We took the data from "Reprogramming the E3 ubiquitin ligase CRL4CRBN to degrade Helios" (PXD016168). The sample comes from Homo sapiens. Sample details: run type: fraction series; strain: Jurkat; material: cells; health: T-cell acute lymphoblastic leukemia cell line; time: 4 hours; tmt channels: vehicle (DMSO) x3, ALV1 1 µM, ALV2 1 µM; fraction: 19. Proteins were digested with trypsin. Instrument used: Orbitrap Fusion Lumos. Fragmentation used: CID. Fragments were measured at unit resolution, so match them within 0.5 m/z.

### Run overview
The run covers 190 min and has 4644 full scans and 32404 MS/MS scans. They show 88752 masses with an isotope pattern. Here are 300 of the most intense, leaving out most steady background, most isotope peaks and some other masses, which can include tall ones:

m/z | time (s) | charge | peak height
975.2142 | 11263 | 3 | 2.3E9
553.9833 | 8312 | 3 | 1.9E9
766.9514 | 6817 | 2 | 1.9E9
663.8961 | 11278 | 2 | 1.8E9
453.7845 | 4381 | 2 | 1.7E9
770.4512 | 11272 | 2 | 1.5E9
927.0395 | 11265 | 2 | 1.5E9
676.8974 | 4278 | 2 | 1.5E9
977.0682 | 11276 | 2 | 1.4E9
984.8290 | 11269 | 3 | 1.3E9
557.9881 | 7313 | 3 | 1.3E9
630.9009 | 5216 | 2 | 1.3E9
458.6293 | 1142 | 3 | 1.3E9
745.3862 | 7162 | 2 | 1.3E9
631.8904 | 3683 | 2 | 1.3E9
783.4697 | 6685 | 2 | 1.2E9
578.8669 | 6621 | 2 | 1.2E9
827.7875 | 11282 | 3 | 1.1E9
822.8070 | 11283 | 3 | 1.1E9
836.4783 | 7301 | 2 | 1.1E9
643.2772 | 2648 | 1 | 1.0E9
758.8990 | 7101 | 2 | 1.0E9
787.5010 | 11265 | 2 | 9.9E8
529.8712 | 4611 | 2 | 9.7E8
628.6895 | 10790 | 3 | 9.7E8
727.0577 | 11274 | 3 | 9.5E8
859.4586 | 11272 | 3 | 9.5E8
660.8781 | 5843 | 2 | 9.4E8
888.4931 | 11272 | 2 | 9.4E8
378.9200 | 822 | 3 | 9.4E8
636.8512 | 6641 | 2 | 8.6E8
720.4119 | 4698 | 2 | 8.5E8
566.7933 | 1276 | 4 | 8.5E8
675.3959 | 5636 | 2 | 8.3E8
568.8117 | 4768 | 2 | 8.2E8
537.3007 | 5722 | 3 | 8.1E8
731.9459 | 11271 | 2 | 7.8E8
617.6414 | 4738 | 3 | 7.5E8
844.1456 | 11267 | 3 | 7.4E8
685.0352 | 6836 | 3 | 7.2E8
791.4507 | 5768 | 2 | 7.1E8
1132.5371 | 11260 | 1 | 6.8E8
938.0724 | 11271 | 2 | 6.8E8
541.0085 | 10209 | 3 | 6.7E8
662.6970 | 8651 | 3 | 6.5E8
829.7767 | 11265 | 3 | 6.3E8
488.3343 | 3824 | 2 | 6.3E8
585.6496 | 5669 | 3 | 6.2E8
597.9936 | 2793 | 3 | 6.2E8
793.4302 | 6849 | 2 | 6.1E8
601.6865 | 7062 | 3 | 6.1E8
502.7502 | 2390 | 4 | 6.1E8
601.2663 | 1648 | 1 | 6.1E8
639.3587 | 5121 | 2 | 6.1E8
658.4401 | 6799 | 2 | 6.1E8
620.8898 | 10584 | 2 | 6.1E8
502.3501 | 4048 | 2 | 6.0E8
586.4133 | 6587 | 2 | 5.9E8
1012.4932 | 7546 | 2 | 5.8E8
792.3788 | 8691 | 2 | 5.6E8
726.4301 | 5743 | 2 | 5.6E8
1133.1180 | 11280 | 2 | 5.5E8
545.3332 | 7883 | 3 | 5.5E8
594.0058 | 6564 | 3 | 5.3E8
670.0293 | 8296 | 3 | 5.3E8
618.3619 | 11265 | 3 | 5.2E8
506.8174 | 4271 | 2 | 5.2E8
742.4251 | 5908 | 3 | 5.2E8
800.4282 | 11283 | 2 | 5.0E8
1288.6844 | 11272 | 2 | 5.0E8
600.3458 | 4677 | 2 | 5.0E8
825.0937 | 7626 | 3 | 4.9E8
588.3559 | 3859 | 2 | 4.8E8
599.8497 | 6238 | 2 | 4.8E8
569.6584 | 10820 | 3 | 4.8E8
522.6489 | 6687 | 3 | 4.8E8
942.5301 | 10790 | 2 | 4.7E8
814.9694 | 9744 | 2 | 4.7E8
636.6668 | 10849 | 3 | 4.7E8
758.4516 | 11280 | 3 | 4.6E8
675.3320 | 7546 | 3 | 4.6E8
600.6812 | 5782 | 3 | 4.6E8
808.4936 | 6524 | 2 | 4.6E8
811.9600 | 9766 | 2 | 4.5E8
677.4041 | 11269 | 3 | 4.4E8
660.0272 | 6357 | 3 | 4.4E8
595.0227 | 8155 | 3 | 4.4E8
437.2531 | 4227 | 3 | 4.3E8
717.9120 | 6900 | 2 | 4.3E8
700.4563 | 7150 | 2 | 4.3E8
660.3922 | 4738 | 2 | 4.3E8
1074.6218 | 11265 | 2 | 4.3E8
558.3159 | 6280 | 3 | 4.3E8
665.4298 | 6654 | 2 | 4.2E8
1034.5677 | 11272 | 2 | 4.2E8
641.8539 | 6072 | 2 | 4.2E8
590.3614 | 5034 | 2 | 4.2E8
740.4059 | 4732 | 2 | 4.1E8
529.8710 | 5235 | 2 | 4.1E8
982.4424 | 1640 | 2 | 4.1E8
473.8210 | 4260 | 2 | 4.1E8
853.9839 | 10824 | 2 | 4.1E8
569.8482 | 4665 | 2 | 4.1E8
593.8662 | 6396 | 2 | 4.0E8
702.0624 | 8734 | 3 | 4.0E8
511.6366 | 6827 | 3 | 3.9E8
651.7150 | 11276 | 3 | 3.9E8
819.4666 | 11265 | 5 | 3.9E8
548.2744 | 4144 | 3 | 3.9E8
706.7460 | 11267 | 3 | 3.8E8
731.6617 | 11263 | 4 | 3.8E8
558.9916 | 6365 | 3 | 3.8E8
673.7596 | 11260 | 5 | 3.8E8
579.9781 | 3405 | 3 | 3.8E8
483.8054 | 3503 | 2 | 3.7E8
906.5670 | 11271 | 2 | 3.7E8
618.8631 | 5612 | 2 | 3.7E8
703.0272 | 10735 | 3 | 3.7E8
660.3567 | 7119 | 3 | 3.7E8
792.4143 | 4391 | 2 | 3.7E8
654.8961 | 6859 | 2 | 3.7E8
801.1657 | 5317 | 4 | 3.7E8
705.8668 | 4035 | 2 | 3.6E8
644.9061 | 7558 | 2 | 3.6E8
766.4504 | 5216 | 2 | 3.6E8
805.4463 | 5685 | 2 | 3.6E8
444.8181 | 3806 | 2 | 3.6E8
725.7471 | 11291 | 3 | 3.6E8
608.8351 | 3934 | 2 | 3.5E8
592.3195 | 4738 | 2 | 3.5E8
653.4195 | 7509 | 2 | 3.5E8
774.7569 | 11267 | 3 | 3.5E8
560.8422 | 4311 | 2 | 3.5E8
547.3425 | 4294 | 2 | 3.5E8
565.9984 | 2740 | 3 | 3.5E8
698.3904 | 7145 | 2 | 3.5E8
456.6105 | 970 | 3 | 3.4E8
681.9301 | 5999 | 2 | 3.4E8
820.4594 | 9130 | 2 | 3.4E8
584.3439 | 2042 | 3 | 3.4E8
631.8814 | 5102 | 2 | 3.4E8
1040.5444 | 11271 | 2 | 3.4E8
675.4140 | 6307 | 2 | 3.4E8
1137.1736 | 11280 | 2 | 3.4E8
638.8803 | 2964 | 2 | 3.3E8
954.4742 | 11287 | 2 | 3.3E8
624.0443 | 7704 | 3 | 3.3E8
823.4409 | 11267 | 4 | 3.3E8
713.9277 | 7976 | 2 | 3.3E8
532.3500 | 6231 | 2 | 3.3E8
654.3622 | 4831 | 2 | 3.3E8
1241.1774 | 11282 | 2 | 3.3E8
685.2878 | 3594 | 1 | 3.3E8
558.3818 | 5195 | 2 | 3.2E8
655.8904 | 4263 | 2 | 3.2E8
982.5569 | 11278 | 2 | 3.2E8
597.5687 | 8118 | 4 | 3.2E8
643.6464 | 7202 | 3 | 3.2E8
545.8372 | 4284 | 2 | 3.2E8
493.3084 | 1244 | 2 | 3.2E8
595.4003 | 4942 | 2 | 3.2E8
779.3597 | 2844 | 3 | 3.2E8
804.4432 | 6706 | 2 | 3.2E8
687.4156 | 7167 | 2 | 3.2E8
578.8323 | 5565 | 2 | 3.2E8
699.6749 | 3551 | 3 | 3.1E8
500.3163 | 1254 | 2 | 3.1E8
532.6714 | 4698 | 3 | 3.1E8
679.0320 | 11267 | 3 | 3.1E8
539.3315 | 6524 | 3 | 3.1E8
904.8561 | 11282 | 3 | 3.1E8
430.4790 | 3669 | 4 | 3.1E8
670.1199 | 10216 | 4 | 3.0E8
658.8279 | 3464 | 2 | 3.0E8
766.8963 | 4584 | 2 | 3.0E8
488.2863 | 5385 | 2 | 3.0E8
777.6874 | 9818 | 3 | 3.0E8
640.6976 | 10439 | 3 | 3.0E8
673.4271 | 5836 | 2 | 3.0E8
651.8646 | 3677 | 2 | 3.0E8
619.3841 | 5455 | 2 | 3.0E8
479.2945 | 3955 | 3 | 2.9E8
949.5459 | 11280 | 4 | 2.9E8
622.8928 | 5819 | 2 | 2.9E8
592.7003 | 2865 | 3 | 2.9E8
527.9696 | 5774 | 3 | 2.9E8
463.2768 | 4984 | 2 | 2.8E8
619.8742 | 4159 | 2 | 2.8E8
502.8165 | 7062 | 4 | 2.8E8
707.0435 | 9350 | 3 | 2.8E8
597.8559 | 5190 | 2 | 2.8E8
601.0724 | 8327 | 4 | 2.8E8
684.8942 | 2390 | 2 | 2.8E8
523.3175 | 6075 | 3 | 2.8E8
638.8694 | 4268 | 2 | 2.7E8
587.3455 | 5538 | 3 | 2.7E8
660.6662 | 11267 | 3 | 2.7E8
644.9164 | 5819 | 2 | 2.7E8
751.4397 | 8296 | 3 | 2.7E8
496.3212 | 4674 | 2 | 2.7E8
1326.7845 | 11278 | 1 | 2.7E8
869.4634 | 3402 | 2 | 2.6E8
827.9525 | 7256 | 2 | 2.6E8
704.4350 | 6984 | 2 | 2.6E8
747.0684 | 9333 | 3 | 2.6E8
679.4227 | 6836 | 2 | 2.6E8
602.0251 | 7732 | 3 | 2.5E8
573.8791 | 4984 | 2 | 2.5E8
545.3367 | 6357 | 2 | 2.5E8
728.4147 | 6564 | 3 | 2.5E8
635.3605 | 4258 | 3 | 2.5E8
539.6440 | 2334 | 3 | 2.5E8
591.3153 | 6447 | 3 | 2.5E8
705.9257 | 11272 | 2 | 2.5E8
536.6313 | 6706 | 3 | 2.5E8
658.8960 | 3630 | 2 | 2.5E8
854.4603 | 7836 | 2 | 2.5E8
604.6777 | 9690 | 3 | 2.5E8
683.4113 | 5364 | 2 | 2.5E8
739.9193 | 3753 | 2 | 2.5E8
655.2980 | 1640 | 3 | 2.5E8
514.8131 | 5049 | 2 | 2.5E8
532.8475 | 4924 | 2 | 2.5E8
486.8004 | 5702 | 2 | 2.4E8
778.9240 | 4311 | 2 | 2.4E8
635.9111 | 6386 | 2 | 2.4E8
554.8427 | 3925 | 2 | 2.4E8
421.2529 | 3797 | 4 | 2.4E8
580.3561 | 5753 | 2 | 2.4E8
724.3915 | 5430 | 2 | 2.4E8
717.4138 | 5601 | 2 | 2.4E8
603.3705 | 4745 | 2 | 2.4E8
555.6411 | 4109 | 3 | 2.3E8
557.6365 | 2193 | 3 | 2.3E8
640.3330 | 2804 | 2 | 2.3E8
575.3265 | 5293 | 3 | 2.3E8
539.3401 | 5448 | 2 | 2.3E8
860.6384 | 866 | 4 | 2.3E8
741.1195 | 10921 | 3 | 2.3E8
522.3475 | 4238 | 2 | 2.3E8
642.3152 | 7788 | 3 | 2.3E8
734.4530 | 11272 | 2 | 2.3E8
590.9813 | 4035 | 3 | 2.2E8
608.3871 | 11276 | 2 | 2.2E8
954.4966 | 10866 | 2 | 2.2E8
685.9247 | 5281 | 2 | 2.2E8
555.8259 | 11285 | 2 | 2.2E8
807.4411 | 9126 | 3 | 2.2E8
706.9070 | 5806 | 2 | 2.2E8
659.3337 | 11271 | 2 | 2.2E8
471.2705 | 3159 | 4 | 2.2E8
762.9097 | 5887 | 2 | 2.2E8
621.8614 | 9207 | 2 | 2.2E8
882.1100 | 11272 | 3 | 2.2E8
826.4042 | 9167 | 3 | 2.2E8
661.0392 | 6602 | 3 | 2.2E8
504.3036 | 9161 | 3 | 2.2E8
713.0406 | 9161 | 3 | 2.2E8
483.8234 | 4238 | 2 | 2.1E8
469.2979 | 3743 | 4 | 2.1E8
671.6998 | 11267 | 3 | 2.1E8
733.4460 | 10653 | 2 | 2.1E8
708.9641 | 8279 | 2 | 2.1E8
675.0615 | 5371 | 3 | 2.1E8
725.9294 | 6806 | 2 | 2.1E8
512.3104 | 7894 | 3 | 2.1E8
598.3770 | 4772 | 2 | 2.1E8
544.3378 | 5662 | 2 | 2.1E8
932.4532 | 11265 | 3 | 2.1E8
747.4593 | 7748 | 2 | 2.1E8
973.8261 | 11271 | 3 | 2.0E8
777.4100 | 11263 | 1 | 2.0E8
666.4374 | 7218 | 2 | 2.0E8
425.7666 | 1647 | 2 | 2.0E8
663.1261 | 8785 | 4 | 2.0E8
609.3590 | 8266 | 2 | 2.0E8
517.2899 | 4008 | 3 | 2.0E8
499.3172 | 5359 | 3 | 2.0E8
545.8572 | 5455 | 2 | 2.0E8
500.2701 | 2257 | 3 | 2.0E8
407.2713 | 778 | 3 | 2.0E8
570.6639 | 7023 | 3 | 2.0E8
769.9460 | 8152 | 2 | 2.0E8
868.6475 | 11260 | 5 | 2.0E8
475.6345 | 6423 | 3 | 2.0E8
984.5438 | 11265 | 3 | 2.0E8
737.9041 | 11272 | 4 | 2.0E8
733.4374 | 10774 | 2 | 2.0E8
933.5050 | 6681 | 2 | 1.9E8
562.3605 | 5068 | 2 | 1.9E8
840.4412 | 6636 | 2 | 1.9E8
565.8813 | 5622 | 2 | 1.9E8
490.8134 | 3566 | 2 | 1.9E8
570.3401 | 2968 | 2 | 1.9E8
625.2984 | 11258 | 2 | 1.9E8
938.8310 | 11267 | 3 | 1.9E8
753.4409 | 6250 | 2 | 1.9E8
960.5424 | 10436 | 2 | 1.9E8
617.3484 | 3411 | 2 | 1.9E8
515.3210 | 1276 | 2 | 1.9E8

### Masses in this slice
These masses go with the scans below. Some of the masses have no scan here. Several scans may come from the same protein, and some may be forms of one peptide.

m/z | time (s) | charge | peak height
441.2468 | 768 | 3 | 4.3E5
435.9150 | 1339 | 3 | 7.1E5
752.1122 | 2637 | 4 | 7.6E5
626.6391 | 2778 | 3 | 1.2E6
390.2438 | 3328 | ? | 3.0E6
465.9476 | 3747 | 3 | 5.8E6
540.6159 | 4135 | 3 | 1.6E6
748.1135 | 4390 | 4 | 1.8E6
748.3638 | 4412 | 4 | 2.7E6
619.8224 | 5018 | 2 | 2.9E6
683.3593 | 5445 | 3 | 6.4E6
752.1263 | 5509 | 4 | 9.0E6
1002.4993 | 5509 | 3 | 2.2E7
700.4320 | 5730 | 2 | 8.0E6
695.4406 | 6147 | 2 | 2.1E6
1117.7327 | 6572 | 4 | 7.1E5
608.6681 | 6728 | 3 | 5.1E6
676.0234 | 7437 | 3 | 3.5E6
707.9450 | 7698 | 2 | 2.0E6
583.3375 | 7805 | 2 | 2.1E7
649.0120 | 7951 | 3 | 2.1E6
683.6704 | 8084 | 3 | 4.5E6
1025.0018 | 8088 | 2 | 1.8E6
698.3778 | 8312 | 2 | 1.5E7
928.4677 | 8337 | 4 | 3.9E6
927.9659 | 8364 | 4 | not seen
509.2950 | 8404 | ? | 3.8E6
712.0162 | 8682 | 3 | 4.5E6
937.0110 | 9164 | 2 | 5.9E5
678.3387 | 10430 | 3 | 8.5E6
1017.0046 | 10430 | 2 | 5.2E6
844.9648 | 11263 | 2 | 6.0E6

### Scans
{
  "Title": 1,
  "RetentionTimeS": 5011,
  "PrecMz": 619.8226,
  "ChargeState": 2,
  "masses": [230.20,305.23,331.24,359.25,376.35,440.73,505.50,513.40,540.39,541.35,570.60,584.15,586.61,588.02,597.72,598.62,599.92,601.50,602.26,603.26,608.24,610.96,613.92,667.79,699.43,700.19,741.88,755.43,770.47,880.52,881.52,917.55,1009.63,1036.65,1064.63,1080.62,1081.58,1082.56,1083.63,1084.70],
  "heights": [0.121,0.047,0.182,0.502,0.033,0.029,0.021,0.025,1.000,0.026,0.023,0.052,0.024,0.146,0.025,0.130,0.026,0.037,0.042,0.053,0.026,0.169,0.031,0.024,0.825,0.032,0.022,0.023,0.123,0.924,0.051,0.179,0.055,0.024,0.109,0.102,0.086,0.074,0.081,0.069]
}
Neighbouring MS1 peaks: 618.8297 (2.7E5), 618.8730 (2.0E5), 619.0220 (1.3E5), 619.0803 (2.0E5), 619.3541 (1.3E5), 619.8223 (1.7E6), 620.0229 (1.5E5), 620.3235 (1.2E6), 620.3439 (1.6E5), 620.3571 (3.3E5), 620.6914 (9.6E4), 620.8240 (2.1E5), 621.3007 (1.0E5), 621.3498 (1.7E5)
Peak identities: {"y4": 540.39, "y8": 880.52, "y8^2": 440.73, "b1": 359.25, "b3": 513.40, "b5": 699.43, "b6": 770.47, "b7": 917.55, "b8": 1064.63, "y2-NH3": 305.23, "a1": 331.24, "a8": 1036.65, "p-H2O^2": 610.96, "y4 13C": 541.35, "y8 13C": 881.52}
Suggested sequence: (tmt)-EPGADAFFR (99%)
From: Zinc finger and BTB domain-containing protein 40 (ZBTB40, Q9NUA8)

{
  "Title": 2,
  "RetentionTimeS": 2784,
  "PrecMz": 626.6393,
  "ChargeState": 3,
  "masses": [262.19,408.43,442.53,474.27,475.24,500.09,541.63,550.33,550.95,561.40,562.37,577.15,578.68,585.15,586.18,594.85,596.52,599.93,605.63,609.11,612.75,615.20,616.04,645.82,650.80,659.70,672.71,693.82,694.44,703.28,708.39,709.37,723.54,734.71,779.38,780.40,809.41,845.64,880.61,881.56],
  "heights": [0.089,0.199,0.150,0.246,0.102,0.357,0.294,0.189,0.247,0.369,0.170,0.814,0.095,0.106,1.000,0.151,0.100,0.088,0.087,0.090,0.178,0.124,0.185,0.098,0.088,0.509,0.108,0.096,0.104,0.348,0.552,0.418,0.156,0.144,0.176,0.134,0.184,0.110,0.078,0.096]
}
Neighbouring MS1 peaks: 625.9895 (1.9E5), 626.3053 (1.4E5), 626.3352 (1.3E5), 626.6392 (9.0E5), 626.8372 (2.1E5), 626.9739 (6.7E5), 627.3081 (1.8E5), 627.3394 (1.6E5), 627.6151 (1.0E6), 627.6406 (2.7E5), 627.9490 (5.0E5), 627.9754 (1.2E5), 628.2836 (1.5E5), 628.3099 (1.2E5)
Peak identities: {"y2": 262.19, "y4": 474.27, "y5": 561.40, "y6": 708.39, "y7": 779.38, "y8": 880.61, "b5": 723.54, "b6^2": 442.53, "b7^2": 500.09, "b8^2": 550.33, "b9^2": 586.18, "b10^2": 659.70, "b11^2": 703.28, "y4 13C": 475.24, "y5 13C": 562.37}
Suggested sequence: (tmt)-HSGIVC(cam)DTAFSPDSR (99%)
From: Protein FAN (NSMAF, Q92636)

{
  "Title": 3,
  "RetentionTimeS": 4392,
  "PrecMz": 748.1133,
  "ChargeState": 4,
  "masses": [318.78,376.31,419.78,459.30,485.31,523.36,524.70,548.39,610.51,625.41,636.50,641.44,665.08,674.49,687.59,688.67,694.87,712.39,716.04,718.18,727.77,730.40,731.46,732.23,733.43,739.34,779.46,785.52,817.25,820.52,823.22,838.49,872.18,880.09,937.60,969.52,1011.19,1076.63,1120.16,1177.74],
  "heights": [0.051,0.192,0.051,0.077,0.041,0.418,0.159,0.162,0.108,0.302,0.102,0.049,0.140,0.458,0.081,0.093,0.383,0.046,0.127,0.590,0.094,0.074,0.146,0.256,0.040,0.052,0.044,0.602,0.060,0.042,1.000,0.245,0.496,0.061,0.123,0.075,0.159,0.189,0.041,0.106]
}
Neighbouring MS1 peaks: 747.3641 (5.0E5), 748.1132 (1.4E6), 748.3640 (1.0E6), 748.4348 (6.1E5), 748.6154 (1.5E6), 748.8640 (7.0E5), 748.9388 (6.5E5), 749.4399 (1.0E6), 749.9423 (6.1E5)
Peak identities: {"y1": 376.31, "y2": 523.36, "y3": 636.50, "y3^2": 318.78, "y5": 838.49, "y5^2": 419.78, "y6": 969.52, "y6^2": 485.31, "b7^2": 524.70, "b16^2": 880.09, "b17^2": 937.60, "b18^2": 1011.19, "b18^3": 674.49, "b19^2": 1076.63, "b19^3": 718.18, "b20^2": 1120.16, "b21^2": 1177.74, "b21^3": 785.52, "b22^3": 823.22, "b23^3": 872.18, "y5-H2O": 820.52, "b3-H2O or b17^3": 625.41}
Suggested sequence: (tmt)-RQENPGHPGGAGGGEQDFMSDLM(ox)K(tmt) (90%)
From: Amyloid beta A4 precursor protein-binding family B member 1-interacting protein (APBB1IP, Q7Z5R6)

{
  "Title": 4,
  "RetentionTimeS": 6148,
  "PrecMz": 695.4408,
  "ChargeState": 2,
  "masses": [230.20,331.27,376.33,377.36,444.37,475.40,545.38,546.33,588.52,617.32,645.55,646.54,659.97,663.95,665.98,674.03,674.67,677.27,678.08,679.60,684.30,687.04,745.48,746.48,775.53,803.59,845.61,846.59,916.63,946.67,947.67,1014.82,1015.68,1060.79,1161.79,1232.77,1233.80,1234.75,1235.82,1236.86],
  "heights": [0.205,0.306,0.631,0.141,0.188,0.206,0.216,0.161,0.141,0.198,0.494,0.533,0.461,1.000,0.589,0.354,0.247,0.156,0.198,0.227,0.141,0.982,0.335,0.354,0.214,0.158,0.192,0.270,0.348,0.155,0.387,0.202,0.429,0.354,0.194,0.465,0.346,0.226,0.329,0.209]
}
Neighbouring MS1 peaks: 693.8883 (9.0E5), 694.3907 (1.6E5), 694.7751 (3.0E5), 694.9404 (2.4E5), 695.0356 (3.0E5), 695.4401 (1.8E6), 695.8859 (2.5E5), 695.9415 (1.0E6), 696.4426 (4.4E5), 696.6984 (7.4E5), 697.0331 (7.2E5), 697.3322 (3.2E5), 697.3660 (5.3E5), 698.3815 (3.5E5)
Peak identities: {"y1": 376.33, "y2": 475.40, "y3": 588.52, "y4": 645.55, "y6": 845.61, "y7": 946.67, "b1": 331.27, "b2": 444.37, "b3": 545.38, "b5": 745.48, "y1 13C": 377.36}
Suggested sequence: (tmt)-TLTAEGLVK(tmt) (99%)
From: Zinc finger and BTB domain-containing protein 40 (ZBTB40, Q9NUA8)

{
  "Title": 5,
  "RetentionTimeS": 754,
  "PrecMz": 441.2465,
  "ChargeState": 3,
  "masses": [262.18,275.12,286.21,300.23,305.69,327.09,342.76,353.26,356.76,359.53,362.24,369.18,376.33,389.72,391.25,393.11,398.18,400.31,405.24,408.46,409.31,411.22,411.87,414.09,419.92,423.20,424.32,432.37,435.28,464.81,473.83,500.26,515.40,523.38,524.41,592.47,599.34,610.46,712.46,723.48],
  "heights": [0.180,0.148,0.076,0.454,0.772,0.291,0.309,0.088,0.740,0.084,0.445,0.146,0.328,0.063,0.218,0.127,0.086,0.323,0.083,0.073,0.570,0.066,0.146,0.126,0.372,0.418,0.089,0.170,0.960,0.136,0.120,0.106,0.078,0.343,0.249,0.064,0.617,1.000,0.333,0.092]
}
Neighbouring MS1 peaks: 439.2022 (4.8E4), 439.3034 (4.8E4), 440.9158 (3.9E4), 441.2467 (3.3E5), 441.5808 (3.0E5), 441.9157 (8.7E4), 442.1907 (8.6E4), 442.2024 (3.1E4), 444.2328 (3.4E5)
Peak identities: {"y1": 376.33, "y2": 523.38, "y2^2": 262.18, "y3": 610.46, "y3^2": 305.69, "y4": 723.48, "y4^2": 362.24, "y5^2": 411.87, "b2": 275.12, "b4": 500.26, "b5": 599.34, "b5^2": 300.23, "b6": 712.46, "b6^2": 356.76, "b7^2": 400.31, "b8^2": 473.83, "y3-H2O": 592.47, "y4-H2O^2": 353.26, "y7-H2O^2": 515.40, "b7-H2O^2": 391.25, "b8-H2O^2": 464.81, "p-H2O^3": 435.28}
Suggested sequence: HHPQVLSM(ox)K(tmt) (99%)
From: Bifunctional purine biosynthesis protein ATIC (ATIC, P31939)

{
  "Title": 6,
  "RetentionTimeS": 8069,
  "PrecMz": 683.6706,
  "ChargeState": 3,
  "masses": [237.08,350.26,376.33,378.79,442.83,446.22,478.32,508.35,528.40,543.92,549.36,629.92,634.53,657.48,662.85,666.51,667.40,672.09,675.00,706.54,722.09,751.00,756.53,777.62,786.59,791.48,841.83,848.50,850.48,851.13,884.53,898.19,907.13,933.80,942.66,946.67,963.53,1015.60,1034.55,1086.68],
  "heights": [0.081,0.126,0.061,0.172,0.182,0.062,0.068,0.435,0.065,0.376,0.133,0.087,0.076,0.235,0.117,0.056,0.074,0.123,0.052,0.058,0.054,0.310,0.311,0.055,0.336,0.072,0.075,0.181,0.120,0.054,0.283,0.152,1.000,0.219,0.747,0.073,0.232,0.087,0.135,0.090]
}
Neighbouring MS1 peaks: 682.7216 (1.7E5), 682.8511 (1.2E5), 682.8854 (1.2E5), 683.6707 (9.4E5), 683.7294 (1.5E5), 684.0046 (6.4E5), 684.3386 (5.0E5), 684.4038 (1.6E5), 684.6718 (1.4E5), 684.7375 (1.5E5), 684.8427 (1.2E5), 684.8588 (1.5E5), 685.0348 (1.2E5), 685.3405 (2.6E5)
Peak identities: {"y2": 237.08, "y3": 350.26, "y4": 478.32, "y5": 549.36, "y7": 791.48, "y8": 848.50, "y9": 963.53, "y10": 1034.55, "b4": 657.48, "b5": 756.53, "b5^2": 378.79, "b6": 884.53, "b6^2": 442.83, "b7": 1015.60, "b7^2": 508.35, "b8": 1086.68, "b8^2": 543.92, "b10^2": 629.92, "b12^2": 751.00, "b13^2": 786.59, "b14^2": 850.48, "b15^2": 907.13, "b16^2": 942.66, "b13-H2O^2": 777.62, "b15-H2O^2": 898.19, "b16-H2O^2": 933.80}
Suggested sequence: (tmt)-ENALVQMADGNQAQLAM(ox) (99%)
From: Polypyrimidine tract-binding protein 1 (PTBP1, P26599)

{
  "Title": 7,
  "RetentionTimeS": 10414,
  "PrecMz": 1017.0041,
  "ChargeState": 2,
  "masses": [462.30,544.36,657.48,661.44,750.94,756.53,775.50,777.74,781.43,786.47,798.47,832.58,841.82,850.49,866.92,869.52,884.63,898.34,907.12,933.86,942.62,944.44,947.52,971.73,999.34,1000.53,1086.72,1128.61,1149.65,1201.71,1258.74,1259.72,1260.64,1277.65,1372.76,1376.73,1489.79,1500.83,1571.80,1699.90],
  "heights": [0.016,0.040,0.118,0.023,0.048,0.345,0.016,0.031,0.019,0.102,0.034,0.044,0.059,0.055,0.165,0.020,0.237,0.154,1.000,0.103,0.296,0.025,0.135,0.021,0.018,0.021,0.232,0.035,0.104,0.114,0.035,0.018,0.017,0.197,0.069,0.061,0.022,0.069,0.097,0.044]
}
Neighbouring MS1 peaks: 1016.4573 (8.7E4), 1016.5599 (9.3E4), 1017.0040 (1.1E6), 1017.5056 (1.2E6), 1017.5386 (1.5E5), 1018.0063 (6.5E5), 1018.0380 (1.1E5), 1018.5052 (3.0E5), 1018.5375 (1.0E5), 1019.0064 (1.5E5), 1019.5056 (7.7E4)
Against scan 6, the neutral mass is about 16.00 Da lighter. Recurring here: scan 6's b4, b5, b6 and b8. Shifted by that mass: that scan's y4 to 462.30, y7 to 775.50, y8 to 832.58, y9 to 947.52.
Peak identities: {"y4": 462.30, "y6": 661.44, "y7": 775.50, "y8": 832.58, "y9": 947.52, "y11": 1149.65, "y12": 1277.65, "y13": 1376.73, "y14": 1489.79, "b3": 544.36, "b4": 657.48, "b5": 756.53, "b6": 884.63, "b8": 1086.72, "b9": 1201.71, "b10": 1258.74, "b11": 1372.76, "b12": 1500.83, "b13": 1571.80, "b14": 1699.90, "y10-H2O": 1000.53}
Suggested sequence: (tmt)-ENALVQMADGNQAQLAM (99%)
From: Polypyrimidine tract-binding protein 1 (PTBP1, P26599)

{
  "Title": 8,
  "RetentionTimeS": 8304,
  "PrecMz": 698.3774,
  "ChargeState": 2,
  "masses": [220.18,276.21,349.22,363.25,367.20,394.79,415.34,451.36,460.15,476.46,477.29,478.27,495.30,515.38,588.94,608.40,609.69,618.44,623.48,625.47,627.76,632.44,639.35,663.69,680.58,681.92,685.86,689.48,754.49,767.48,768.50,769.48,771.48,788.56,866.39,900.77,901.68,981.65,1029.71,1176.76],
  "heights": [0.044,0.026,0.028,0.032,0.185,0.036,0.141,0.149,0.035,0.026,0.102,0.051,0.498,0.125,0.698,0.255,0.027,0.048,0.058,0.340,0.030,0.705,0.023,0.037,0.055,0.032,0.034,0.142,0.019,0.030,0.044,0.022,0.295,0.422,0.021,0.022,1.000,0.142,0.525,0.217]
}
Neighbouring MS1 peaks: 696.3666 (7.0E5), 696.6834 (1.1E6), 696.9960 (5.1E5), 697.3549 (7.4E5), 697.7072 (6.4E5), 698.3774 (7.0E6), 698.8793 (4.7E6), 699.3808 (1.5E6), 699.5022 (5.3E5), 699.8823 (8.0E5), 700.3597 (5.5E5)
Peak identities: {"y2": 220.18, "y3": 367.20, "y4": 495.30, "y5": 608.40, "y6": 771.48, "y8": 981.65, "b2": 415.34, "b4": 625.47, "b5": 788.56, "b6": 901.68, "b7": 1029.71, "b8": 1176.76, "y3-H2O": 349.22, "y4-H2O": 477.29, "y6-NH3": 754.49, "p-H2O^2": 689.48}
Suggested sequence: (tmt)-GQPIYIQFSN (99%)
From: Polypyrimidine tract-binding protein 1 (PTBP1, P26599)

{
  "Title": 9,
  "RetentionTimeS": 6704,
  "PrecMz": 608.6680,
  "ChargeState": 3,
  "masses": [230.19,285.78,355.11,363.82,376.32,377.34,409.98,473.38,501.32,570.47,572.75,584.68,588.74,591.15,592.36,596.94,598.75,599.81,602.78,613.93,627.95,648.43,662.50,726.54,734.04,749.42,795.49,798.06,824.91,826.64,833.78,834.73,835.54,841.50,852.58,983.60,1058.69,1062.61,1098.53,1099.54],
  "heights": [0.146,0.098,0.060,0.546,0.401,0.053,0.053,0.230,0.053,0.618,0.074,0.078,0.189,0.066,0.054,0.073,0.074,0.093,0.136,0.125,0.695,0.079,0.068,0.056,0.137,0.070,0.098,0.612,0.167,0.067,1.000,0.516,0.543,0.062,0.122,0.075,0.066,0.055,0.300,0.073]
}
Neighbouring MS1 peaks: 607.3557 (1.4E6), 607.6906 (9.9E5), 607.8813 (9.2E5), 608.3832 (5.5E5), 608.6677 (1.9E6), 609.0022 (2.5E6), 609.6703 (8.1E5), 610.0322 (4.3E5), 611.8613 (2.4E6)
Peak identities: {"y1": 376.32, "y2": 473.38, "y3": 570.47, "y3^2": 285.78, "y4": 726.54, "y4^2": 363.82, "y5": 841.50, "y8^2": 588.74, "y9^2": 662.50, "y11^2": 749.42, "b3": 501.32, "b4": 648.43, "b5": 795.49, "b6": 852.58, "b7": 983.60, "b8": 1098.53, "b9^2": 627.95, "p-H2O^3": 602.78, "y1 13C": 377.34, "b8 13C": 1099.54}
Suggested sequence: (tmt)-PSSFFGMDRPPK(tmt) (99%)
From: GDP-fucose protein O-fucosyltransferase 1 (POFUT1, Q9H488)

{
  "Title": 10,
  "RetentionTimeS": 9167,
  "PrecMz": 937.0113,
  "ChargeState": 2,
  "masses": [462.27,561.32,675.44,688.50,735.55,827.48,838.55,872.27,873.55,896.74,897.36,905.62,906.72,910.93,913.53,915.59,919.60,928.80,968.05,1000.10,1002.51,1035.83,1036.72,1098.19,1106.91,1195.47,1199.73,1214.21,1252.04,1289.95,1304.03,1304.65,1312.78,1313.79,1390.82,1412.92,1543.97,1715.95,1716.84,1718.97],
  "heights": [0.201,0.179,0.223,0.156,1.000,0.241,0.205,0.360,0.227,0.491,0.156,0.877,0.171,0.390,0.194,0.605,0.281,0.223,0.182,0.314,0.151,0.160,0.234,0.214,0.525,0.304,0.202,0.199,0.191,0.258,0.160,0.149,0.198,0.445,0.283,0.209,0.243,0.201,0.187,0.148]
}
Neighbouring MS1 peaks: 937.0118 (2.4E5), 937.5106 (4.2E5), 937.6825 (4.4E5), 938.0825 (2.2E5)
Peak identities: {"y8": 872.27, "y9": 1035.83, "y11": 1312.78, "b2": 462.27, "b3": 561.32, "b4": 675.44, "b5": 838.55}
Suggested sequence: (tmt)-TMVNYYTSVTPVLR (50%)
From: Polypyrimidine tract-binding protein 1 (PTBP1, P26599), if the peptide is right

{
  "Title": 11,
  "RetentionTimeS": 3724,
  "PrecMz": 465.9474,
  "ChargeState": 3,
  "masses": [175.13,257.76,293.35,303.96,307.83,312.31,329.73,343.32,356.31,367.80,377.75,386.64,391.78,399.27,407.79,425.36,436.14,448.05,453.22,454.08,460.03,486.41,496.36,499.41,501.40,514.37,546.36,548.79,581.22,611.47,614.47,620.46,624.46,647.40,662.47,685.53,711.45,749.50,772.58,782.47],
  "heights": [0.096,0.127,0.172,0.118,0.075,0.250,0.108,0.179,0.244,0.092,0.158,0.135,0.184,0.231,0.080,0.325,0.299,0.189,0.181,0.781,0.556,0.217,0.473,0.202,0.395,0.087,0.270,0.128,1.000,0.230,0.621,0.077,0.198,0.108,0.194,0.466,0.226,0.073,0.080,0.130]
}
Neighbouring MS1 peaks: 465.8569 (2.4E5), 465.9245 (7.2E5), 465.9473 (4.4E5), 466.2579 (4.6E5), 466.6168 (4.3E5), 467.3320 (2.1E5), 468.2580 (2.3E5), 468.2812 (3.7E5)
Peak identities: {"y1": 175.13, "y2": 312.31, "y3": 425.36, "y4": 496.36, "y5": 624.46, "y6": 711.45, "y6^2": 356.31, "y7": 782.47, "y7^2": 391.78, "b3": 501.40, "b4": 614.47, "b4^2": 307.83, "b5": 685.53, "b5^2": 343.32, "b6": 772.58, "b8^2": 486.41, "b10^2": 611.47, "p-H2O^3": 460.03}
Suggested sequence: (tmt)-ASLLASQALHR (99%)
From: RNA polymerase II-associated protein 1 (RPAP1, Q9BWH6)

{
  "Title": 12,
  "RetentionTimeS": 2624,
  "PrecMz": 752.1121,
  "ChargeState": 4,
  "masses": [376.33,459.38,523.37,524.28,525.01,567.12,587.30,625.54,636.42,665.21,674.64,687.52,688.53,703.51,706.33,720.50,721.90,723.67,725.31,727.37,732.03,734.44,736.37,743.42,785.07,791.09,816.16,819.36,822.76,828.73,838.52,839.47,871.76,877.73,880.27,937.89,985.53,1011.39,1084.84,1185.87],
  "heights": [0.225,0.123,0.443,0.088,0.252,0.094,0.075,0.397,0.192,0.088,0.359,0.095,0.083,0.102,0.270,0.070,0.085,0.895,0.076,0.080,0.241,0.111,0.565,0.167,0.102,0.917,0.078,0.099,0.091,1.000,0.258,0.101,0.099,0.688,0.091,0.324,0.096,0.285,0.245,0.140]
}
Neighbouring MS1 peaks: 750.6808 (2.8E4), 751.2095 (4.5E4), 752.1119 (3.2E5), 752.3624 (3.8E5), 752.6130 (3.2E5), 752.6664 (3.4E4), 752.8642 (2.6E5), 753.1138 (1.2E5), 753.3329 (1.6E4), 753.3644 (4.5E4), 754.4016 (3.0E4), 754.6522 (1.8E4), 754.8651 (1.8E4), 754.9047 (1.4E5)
Compared with scan 3, this peptide measures about 16.00 Da heavier. Recurring here: scan 3's b7^2, b16^2, b17^2, b18^2, b18^3, y1, y2 and y3. Moved by the same mass, divided by the ion's charge: scan 3's b19^2 to 1084.84, b21^2 to 1185.87, b21^3 to 791.09, b22^3 to 828.73, b23^3 to 877.73.
Peak identities: {"y1": 376.33, "y2": 523.37, "y3": 636.42, "y6": 985.53, "y7^2": 567.12, "b7^2": 525.01, "b15^2": 816.16, "b16^2": 880.27, "b16^3": 587.30, "b17^2": 937.89, "b18^2": 1011.39, "b18^3": 674.64, "b19^2": 1084.84, "b21^2": 1185.87, "b21^3": 791.09, "b22^3": 828.73, "b23^3": 877.73, "y4-NH3": 734.44, "b17^3 or b3-H2O": 625.54, "y5 or y13^2": 838.52, "y2 13C": 524.28}
Suggested sequence: (tmt)-RQENPGHPGGAGGGEQDFM(ox)SDLM(ox)K(tmt) (90%)
From: Amyloid beta A4 precursor protein-binding family B member 1-interacting protein (APBB1IP, Q7Z5R6)

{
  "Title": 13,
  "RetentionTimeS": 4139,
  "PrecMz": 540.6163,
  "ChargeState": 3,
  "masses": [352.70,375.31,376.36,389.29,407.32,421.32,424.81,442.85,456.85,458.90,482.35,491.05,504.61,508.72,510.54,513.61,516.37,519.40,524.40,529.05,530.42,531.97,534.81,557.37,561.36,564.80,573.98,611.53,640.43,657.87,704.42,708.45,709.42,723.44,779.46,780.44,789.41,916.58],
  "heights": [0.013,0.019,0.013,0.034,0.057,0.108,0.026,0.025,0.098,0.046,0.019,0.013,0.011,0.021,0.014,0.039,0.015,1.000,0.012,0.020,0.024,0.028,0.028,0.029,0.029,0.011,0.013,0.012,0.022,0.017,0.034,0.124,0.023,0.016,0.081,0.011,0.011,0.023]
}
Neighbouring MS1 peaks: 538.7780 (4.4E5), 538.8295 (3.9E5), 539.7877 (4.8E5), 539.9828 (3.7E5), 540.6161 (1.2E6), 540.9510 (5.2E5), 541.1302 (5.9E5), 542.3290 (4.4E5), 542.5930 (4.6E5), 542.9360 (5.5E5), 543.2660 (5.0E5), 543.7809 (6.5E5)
Peak identities: {"y4": 561.36, "y5": 708.45, "y6": 779.46, "y7": 916.58, "y7^2": 458.90, "b3": 557.37, "b4": 704.42, "b5^2": 421.32, "b6^2": 456.85, "b7^2": 530.42, "p-H2O^3": 534.81, "y5 13C": 709.42, "y6 13C": 780.44}
Suggested sequence: (tmt)-AQQM(ox)HAFSWIR (99%)
From: DNA-binding protein RFX7 (RFX7, Q2KHR2)

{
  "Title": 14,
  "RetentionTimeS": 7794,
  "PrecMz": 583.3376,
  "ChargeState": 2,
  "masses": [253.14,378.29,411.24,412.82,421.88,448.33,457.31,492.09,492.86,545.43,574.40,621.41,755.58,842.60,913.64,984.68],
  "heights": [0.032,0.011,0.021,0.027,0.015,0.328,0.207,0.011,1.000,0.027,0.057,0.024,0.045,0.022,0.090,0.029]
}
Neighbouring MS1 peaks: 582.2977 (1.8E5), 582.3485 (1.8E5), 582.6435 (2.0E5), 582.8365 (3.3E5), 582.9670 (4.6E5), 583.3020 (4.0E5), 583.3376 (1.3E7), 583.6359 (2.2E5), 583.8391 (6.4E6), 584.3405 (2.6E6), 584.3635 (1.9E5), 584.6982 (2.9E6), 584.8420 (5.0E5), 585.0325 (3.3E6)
Peak identities: {"y2": 253.14, "y4": 411.24, "y6": 621.41, "b3": 545.43, "b5": 755.58, "b6": 842.60, "b7": 913.64, "b8": 984.68, "p-H2O^2": 574.40}
Suggested sequence: (tmt)-TLTPISAAY (90%)
From: Bifunctional purine biosynthesis protein ATIC (ATIC, P31939)

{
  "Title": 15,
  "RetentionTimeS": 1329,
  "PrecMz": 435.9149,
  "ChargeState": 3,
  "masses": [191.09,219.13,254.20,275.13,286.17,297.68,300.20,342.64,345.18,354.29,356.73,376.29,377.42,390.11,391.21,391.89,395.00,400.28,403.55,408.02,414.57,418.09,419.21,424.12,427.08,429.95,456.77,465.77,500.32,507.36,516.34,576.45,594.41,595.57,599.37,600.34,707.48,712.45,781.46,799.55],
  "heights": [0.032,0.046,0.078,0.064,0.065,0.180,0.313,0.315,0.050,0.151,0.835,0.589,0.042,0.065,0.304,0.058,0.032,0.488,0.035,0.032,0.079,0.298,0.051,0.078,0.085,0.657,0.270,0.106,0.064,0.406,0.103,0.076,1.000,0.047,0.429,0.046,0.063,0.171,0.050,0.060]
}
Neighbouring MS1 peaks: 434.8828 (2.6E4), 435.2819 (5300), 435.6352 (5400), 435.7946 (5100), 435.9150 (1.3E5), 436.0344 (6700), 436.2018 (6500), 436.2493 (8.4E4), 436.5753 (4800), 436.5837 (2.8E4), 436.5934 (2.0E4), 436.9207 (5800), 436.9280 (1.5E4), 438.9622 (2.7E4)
Against scan 5, this peptide measures about 15.99 Da lighter. Recurring here: scan 5's b2, b4, b5, b5^2, b6, b6^2, b7^2 and y1. Moved by the same mass, divided by the ion's charge: that scan's b8^2 to 465.77, y2 to 507.36, y2^2 to 254.20, y3 to 594.41, y3^2 to 297.68.
Peak identities: {"y1": 376.29, "y2": 507.36, "y2^2": 254.20, "y3": 594.41, "y3^2": 297.68, "y4": 707.48, "y7^2": 516.34, "b2": 275.13, "b4": 500.32, "b5": 599.37, "b5^2": 300.20, "b6": 712.45, "b6^2": 356.73, "b7": 799.55, "b7^2": 400.28, "b8^2": 465.77, "b7-H2O": 781.46, "b8-H2O^2": 456.77, "y4^2 or b3-H2O": 354.29, "p-H2O^3": 429.95, "y1 13C": 377.42, "y3 13C": 595.57, "b5 13C": 600.34}
Suggested sequence: HHPQVLSMK(tmt) (99%)
From: Bifunctional purine biosynthesis protein ATIC (ATIC, P31939)

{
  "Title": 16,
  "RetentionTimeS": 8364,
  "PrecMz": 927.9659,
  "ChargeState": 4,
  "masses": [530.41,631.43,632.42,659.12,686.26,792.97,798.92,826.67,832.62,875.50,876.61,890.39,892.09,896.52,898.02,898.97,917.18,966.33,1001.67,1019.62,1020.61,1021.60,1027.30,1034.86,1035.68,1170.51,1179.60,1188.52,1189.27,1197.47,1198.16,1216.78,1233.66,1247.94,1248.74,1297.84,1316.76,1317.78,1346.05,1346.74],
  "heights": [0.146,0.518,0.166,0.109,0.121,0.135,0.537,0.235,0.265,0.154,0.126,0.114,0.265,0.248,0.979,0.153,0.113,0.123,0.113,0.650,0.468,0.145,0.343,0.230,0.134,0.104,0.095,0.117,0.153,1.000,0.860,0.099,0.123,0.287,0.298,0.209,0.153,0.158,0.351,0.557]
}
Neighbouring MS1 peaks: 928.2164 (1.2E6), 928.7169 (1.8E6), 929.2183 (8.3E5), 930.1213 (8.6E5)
Peak identities: {"y11": 1233.66, "y17^2": 966.33, "y18^2": 1034.86, "y21^2": 1197.47, "y22^2": 1247.94, "y24^2": 1346.05, "y28^3": 1027.30, "b3": 530.41, "b4": 631.43, "b6": 875.50, "b8": 1019.62, "b11": 1316.76, "b20^2": 1170.51, "b23^2": 1346.74, "b8-H2O": 1001.67, "b4 13C": 632.42, "b8 13C": 1020.61, "b11 13C": 1317.78}
Suggested sequence: (tmt)-SNVTPFGSPVTPEVHVFTNVHTDAC(cam)ANNIAQR (90%)
From: DNA-binding protein RFX7 (RFX7, Q2KHR2)

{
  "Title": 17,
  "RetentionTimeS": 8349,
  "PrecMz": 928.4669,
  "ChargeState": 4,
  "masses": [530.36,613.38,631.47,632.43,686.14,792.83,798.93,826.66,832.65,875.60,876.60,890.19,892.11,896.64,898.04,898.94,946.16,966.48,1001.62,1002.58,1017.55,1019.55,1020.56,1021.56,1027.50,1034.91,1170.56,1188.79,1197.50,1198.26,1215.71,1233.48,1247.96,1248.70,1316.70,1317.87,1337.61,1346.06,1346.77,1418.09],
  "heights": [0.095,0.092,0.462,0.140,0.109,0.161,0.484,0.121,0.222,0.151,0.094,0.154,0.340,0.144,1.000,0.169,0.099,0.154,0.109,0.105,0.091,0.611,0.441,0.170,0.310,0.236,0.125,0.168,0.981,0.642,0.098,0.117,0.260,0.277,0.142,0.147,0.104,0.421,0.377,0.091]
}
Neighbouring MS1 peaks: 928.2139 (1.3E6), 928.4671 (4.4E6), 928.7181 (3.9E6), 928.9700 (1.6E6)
Peak identities: {"y9": 1017.55, "y11": 1233.48, "y12^2": 686.14, "y17^2": 966.48, "y18^2": 1034.91, "y21^2": 1197.50, "y21^3": 798.93, "y22^2": 1247.96, "y22^3": 832.65, "y24^2": 1346.06, "y24^3": 898.04, "y26^2": 1418.09, "y28^3": 1027.50, "b3": 530.36, "b4": 631.47, "b6": 875.60, "b8": 1019.55, "b10": 1215.71, "b11": 1316.70, "b15^2": 890.19, "b20^2": 1170.56, "y21-H2O^2": 1188.79, "b4-H2O": 613.38, "b8-H2O": 1001.62, "y14^2 or y21-H2O^3": 792.83, "b21^3 or y22-H2O^3": 826.66, "b4 13C": 632.43, "b6 13C": 876.60, "b8 13C": 1020.56, "b11 13C": 1317.87}
Suggested sequence: (tmt)-SNVTPFGSPVTPEVHVFTN(deam)VHTDAC(cam)ANNIAQR via the M+1 peak (70%); alternatively (tmt)-SNVTPFGSPVTPEVHVFTNVHTDAC(cam)ANNIAQR via the M+2 peak (15%)
The extra dalton could be deamidation or an isotope peak.
From: DNA-binding protein RFX7 (RFX7, Q2KHR2)

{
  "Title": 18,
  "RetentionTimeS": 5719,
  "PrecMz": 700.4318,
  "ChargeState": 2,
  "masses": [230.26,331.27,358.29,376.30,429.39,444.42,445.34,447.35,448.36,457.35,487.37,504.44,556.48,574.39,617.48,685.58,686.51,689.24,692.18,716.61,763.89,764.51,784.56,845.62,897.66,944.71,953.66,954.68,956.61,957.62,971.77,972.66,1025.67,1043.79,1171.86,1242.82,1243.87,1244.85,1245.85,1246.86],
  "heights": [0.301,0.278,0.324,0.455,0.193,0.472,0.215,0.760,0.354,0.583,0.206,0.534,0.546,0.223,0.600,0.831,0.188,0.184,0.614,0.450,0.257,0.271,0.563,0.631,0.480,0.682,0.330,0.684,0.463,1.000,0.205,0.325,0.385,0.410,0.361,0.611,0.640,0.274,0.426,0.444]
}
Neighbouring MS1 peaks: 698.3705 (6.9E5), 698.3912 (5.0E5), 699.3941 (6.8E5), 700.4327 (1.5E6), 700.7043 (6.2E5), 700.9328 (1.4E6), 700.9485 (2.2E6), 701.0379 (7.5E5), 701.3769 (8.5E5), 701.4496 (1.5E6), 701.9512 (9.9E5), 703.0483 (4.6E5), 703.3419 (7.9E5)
Peak identities: {"y1": 376.30, "y2": 447.35, "y7": 956.61, "b1": 331.27, "b2": 444.42, "b7": 953.66, "y1-H2O": 358.29, "y2-H2O": 429.39}
Suggested sequence: (tmt)-TLPSPIDAK(tmt) (90%)
From: DNA-binding protein RFX7 (RFX7, Q2KHR2)

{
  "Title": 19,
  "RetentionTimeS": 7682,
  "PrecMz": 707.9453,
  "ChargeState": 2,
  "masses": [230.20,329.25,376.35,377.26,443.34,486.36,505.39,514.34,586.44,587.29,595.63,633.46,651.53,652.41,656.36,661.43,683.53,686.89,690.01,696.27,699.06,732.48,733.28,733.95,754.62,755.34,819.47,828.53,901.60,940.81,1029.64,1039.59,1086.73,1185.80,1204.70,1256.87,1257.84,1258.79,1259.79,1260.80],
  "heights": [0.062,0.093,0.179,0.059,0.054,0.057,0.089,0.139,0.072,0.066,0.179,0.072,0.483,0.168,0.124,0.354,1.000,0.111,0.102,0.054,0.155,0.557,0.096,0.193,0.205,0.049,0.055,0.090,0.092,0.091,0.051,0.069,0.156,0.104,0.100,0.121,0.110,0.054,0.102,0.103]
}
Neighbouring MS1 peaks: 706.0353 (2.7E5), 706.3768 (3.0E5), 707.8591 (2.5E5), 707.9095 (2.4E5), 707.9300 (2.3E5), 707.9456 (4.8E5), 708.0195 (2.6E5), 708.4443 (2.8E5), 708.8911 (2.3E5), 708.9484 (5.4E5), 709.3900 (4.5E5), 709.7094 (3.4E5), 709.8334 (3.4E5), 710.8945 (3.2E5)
Peak identities: {"y1": 376.35, "y3": 586.44, "y4": 683.53, "y5": 754.62, "y6": 901.60, "y8": 1029.64, "y9": 1086.73, "b1": 329.25, "b3": 443.34, "b4": 514.34, "b5": 661.43, "b6": 732.48, "b9": 1039.59, "a4": 486.36, "a5": 633.46, "p-H2O^2": 699.06, "y1 13C": 377.26}
Suggested sequence: (tmt)-VGGAFAPPLK(tmt) (99%)
From: Chromodomain-helicase-DNA-binding protein 9 (CHD9, Q3L8U1)

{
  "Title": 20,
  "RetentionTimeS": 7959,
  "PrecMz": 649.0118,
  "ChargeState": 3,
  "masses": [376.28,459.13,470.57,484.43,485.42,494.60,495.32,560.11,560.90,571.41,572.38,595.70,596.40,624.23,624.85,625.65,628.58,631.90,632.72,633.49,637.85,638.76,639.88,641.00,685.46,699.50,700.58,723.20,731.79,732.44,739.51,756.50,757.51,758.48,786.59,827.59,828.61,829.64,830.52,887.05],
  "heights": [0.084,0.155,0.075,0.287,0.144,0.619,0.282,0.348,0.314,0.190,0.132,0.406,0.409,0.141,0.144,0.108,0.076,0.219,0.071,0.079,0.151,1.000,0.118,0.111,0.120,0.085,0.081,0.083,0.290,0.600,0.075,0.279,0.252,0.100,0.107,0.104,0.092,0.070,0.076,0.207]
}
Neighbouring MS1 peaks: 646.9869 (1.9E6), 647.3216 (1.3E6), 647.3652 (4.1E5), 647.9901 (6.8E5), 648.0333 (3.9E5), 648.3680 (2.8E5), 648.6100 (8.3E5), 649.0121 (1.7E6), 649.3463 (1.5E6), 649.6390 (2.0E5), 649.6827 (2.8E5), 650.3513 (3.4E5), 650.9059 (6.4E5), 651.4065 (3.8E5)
Peak identities: {"y4": 484.43, "y5": 571.41, "y6": 699.50, "y7": 756.50, "y8": 827.59, "b9^2": 494.60, "b10^2": 560.11, "b11^2": 595.70, "b12^2": 624.23, "b14^2": 731.79, "y7-NH3": 739.51}
Suggested sequence: (tmt)-AAAVDAGMAMAGQSPVLR (90%)
From: Polypyrimidine tract-binding protein 1 (PTBP1, P26599)

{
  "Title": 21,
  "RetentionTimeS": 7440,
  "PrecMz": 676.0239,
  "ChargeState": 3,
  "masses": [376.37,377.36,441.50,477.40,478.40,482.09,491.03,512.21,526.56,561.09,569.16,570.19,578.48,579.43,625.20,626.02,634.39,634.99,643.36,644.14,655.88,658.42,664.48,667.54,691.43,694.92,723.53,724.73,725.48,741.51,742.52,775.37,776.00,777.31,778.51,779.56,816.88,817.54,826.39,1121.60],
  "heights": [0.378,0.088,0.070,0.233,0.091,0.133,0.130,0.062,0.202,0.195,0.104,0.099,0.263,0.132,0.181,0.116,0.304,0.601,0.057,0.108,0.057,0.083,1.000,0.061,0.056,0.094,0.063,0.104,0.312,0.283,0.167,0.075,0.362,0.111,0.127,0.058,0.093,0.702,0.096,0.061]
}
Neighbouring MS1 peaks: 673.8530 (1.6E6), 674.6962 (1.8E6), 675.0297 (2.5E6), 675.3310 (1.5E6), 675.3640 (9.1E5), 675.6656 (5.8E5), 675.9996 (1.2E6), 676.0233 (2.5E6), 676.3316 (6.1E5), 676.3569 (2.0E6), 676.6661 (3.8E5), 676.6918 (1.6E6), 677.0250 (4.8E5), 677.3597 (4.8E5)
Peak identities: {"y1": 376.37, "y2": 477.40, "y3": 578.48, "y4": 741.51, "b6^2": 441.50, "b7^2": 491.03, "b8^2": 526.56, "b10^2": 643.36, "b12^2": 775.37, "b13^2": 826.39, "y4-H2O": 723.53, "b7-H2O^2": 482.09, "b9-NH3": 1121.60, "b9-H2O^2": 561.09, "b10-H2O^2": 634.39, "b13-H2O^2": 816.88, "y1 13C": 377.36, "y2 13C": 478.40, "y3 13C": 579.43, "y4 13C": 742.52}
Suggested sequence: (tmt)-SYDANTVASFYTTK(tmt) (90%)
From: Chromodomain-helicase-DNA-binding protein 9 (CHD9, Q3L8U1)

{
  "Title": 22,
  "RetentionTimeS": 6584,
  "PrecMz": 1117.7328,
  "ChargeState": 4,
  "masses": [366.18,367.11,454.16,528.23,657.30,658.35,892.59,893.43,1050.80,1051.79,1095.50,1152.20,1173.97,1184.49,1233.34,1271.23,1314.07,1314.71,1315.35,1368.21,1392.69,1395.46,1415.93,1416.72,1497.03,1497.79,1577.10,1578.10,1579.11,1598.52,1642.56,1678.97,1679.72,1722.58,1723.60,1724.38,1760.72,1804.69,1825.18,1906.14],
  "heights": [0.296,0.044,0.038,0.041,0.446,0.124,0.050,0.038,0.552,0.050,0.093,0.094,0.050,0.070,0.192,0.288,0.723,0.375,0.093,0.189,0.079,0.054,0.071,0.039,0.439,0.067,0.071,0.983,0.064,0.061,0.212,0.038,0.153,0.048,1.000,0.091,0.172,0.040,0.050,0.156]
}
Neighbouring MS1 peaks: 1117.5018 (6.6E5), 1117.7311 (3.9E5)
Peak identities: no assignments
Suggested sequence: unassigned

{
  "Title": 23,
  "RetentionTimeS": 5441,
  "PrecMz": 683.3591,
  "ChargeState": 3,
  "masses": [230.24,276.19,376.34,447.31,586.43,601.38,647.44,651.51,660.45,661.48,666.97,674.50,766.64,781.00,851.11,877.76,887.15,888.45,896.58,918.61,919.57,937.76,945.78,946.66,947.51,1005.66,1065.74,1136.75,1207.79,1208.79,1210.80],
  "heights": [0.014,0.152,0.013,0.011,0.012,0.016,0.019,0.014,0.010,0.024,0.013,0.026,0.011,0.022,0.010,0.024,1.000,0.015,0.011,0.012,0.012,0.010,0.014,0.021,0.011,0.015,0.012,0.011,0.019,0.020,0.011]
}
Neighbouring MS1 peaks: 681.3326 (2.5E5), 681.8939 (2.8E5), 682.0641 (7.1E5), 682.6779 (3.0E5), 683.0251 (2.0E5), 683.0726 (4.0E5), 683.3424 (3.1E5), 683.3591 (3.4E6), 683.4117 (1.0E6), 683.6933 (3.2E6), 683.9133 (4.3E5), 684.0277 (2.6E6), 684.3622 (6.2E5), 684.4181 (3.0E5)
Peak identities: {"y2": 276.19, "b5": 877.76, "b11^2": 781.00, "b13^2": 887.15}
Suggested sequence: (tmt)-IEEFEQLQASRPDTR (90%)
From: Chromodomain-helicase-DNA-binding protein 9 (CHD9, Q3L8U1)

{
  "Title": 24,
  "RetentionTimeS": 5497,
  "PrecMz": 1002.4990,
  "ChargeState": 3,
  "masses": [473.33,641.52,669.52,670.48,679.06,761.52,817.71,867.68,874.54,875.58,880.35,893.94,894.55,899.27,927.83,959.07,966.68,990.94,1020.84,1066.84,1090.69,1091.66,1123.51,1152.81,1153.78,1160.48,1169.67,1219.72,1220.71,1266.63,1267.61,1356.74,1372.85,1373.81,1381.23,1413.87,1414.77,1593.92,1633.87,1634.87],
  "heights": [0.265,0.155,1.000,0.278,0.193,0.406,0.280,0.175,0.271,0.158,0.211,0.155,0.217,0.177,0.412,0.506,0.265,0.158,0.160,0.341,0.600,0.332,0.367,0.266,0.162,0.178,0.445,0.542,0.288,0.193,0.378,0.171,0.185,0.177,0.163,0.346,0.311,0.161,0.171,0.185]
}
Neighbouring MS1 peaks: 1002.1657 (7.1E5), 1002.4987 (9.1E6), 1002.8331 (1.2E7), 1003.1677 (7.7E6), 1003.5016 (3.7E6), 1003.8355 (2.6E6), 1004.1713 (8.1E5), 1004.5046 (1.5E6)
Peak identities: {"y8": 761.52, "y9": 874.54, "y11": 1090.69, "y12": 1219.72, "y13": 1356.74, "y13^2": 679.06, "y14": 1413.87, "y16": 1633.87, "y16^2": 817.71, "y17^2": 899.27, "y18^2": 927.83, "y20^2": 1020.84, "b3": 473.33, "b5": 669.52, "b7": 867.68, "b8": 966.68, "b10": 1152.81, "b12": 1372.85, "b16^2": 893.94, "b19^2": 1066.84, "b20^2": 1123.51, "a5": 641.52, "b5 13C": 670.48, "y9 13C": 875.58, "y11 13C": 1091.66, "b10 13C": 1153.78, "y12 13C": 1220.71, "b12 13C": 1373.81, "y14 13C": 1414.77, "y16 13C": 1634.87}
Suggested sequence: (tmt)-ATAPVPTVGEGYGYGHESELSQASAAAR (90%)
From: RNA-binding protein 4 (RBM4, Q9BWF3)

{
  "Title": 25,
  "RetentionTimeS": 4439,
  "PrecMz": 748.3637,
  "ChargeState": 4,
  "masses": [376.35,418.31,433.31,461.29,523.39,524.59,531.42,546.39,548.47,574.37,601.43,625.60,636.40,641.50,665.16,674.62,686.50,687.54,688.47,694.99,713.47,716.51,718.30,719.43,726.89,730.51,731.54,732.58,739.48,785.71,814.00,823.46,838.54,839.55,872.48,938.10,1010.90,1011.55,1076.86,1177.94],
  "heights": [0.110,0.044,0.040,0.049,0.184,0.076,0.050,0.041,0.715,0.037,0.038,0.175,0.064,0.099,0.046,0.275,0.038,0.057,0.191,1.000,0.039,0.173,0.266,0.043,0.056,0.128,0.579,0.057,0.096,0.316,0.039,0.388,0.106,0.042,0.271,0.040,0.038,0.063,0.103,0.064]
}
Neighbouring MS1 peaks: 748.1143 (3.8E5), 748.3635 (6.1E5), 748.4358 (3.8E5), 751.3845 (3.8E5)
Peak identities: {"y1": 376.35, "y2": 523.39, "y3": 636.40, "y5": 838.54, "b18^2": 1010.90, "b18^3": 674.62, "b19^2": 1076.86, "b19^3": 718.30, "b21^3": 785.71, "b22^3": 823.46, "b23^3": 872.48, "b4-H2O": 739.48, "b17^3 or b3-H2O": 625.60, "y5 13C": 839.55}
Suggested sequence: (tmt)-RQENPGHPGGAGGGEQDFMSDLM(ox)K(tmt) via the M+1 peak (65%)
From: Amyloid beta A4 precursor protein-binding family B member 1-interacting protein (APBB1IP, Q7Z5R6), if the peptide is right

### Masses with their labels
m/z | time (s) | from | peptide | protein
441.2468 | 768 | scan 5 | HHPQVLSM(ox)K(tmt) | ATIC
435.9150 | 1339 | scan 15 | HHPQVLSMK(tmt) | ATIC
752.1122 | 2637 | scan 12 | (tmt)-RQENPGHPGGAGGGEQDFM(ox)SDLM(ox)K(tmt) | APBB1IP
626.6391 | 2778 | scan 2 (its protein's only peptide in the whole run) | (tmt)-HSGIVC(cam)DTAFSPDSR | NSMAF (rests on one peptide)
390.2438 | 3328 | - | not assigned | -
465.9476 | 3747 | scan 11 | (tmt)-ASLLASQALHR | RPAP1
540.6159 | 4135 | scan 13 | (tmt)-AQQM(ox)HAFSWIR | RFX7
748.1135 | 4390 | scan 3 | (tmt)-RQENPGHPGGAGGGEQDFMSDLM(ox)K(tmt) | APBB1IP
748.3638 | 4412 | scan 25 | (tmt)-RQENPGHPGGAGGGEQDFMSDLM(ox)K(tmt) via the M+1 peak (uncertain) | APBB1IP, if the peptide is right
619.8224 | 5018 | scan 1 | (tmt)-EPGADAFFR | ZBTB40
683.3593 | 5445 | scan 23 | (tmt)-IEEFEQLQASRPDTR | CHD9
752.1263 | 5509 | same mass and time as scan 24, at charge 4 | (tmt)-ATAPVPTVGEGYGYGHESELSQASAAAR | RBM4
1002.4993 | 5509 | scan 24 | (tmt)-ATAPVPTVGEGYGYGHESELSQASAAAR | RBM4
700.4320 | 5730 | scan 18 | (tmt)-TLPSPIDAK(tmt) | RFX7
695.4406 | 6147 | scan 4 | (tmt)-TLTAEGLVK(tmt) | ZBTB40
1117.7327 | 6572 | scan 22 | not assigned | -
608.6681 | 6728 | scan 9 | (tmt)-PSSFFGMDRPPK(tmt) | POFUT1
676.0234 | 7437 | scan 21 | (tmt)-SYDANTVASFYTTK(tmt) | CHD9
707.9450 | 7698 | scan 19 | (tmt)-VGGAFAPPLK(tmt) | CHD9
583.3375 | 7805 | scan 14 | (tmt)-TLTPISAAY | ATIC
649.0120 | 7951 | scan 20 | (tmt)-AAAVDAGMAMAGQSPVLR | PTBP1
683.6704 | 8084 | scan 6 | (tmt)-ENALVQMADGNQAQLAM(ox) | PTBP1
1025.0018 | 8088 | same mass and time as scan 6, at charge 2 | (tmt)-ENALVQMADGNQAQLAM(ox) | PTBP1
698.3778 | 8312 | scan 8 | (tmt)-GQPIYIQFSN | PTBP1
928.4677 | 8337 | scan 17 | (tmt)-SNVTPFGSPVTPEVHVFTN(deam)VHTDAC(cam)ANNIAQR via the M+1 peak (uncertain) | RFX7
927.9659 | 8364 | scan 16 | (tmt)-SNVTPFGSPVTPEVHVFTNVHTDAC(cam)ANNIAQR | RFX7
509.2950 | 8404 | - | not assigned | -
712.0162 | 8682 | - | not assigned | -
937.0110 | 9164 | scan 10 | (tmt)-TMVNYYTSVTPVLR (uncertain) | PTBP1, if the peptide is right
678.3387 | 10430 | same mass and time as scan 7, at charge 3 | (tmt)-ENALVQMADGNQAQLAM | PTBP1
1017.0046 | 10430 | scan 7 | (tmt)-ENALVQMADGNQAQLAM | PTBP1
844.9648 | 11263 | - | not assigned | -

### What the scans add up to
- Scans 1 and 4: 2 peptides of Zinc finger and BTB domain-containing protein 40 (ZBTB40, Q9NUA8). These scans cover residues 416-424 and 557-565 of its 1239 residues.
- Scans 5, 14 and 15: 2 peptides of Bifunctional purine biosynthesis protein ATIC (ATIC, P31939). These scans cover residues 295-303 and 469-477 of its 592 residues.
- Scans 6, 7, 8 and 20: 3 peptides of Polypyrimidine tract-binding protein 1 (PTBP1, P26599). These scans cover residues 123-132, 168-185 and 401-417 of its 557 residues. Scan 10 may belong here too.
- Scans 13, 16, 17 and 18: 3 peptides of DNA-binding protein RFX7 (RFX7, Q2KHR2). These scans cover residues 103-113, 296-304 and 1191-1222 of its 1460 residues.
- Scans 19, 21 and 23: 3 peptides of Chromodomain-helicase-DNA-binding protein 9 (CHD9, Q3L8U1). These scans cover residues 821-835, 2286-2299 and 2572-2581 of its 2897 residues.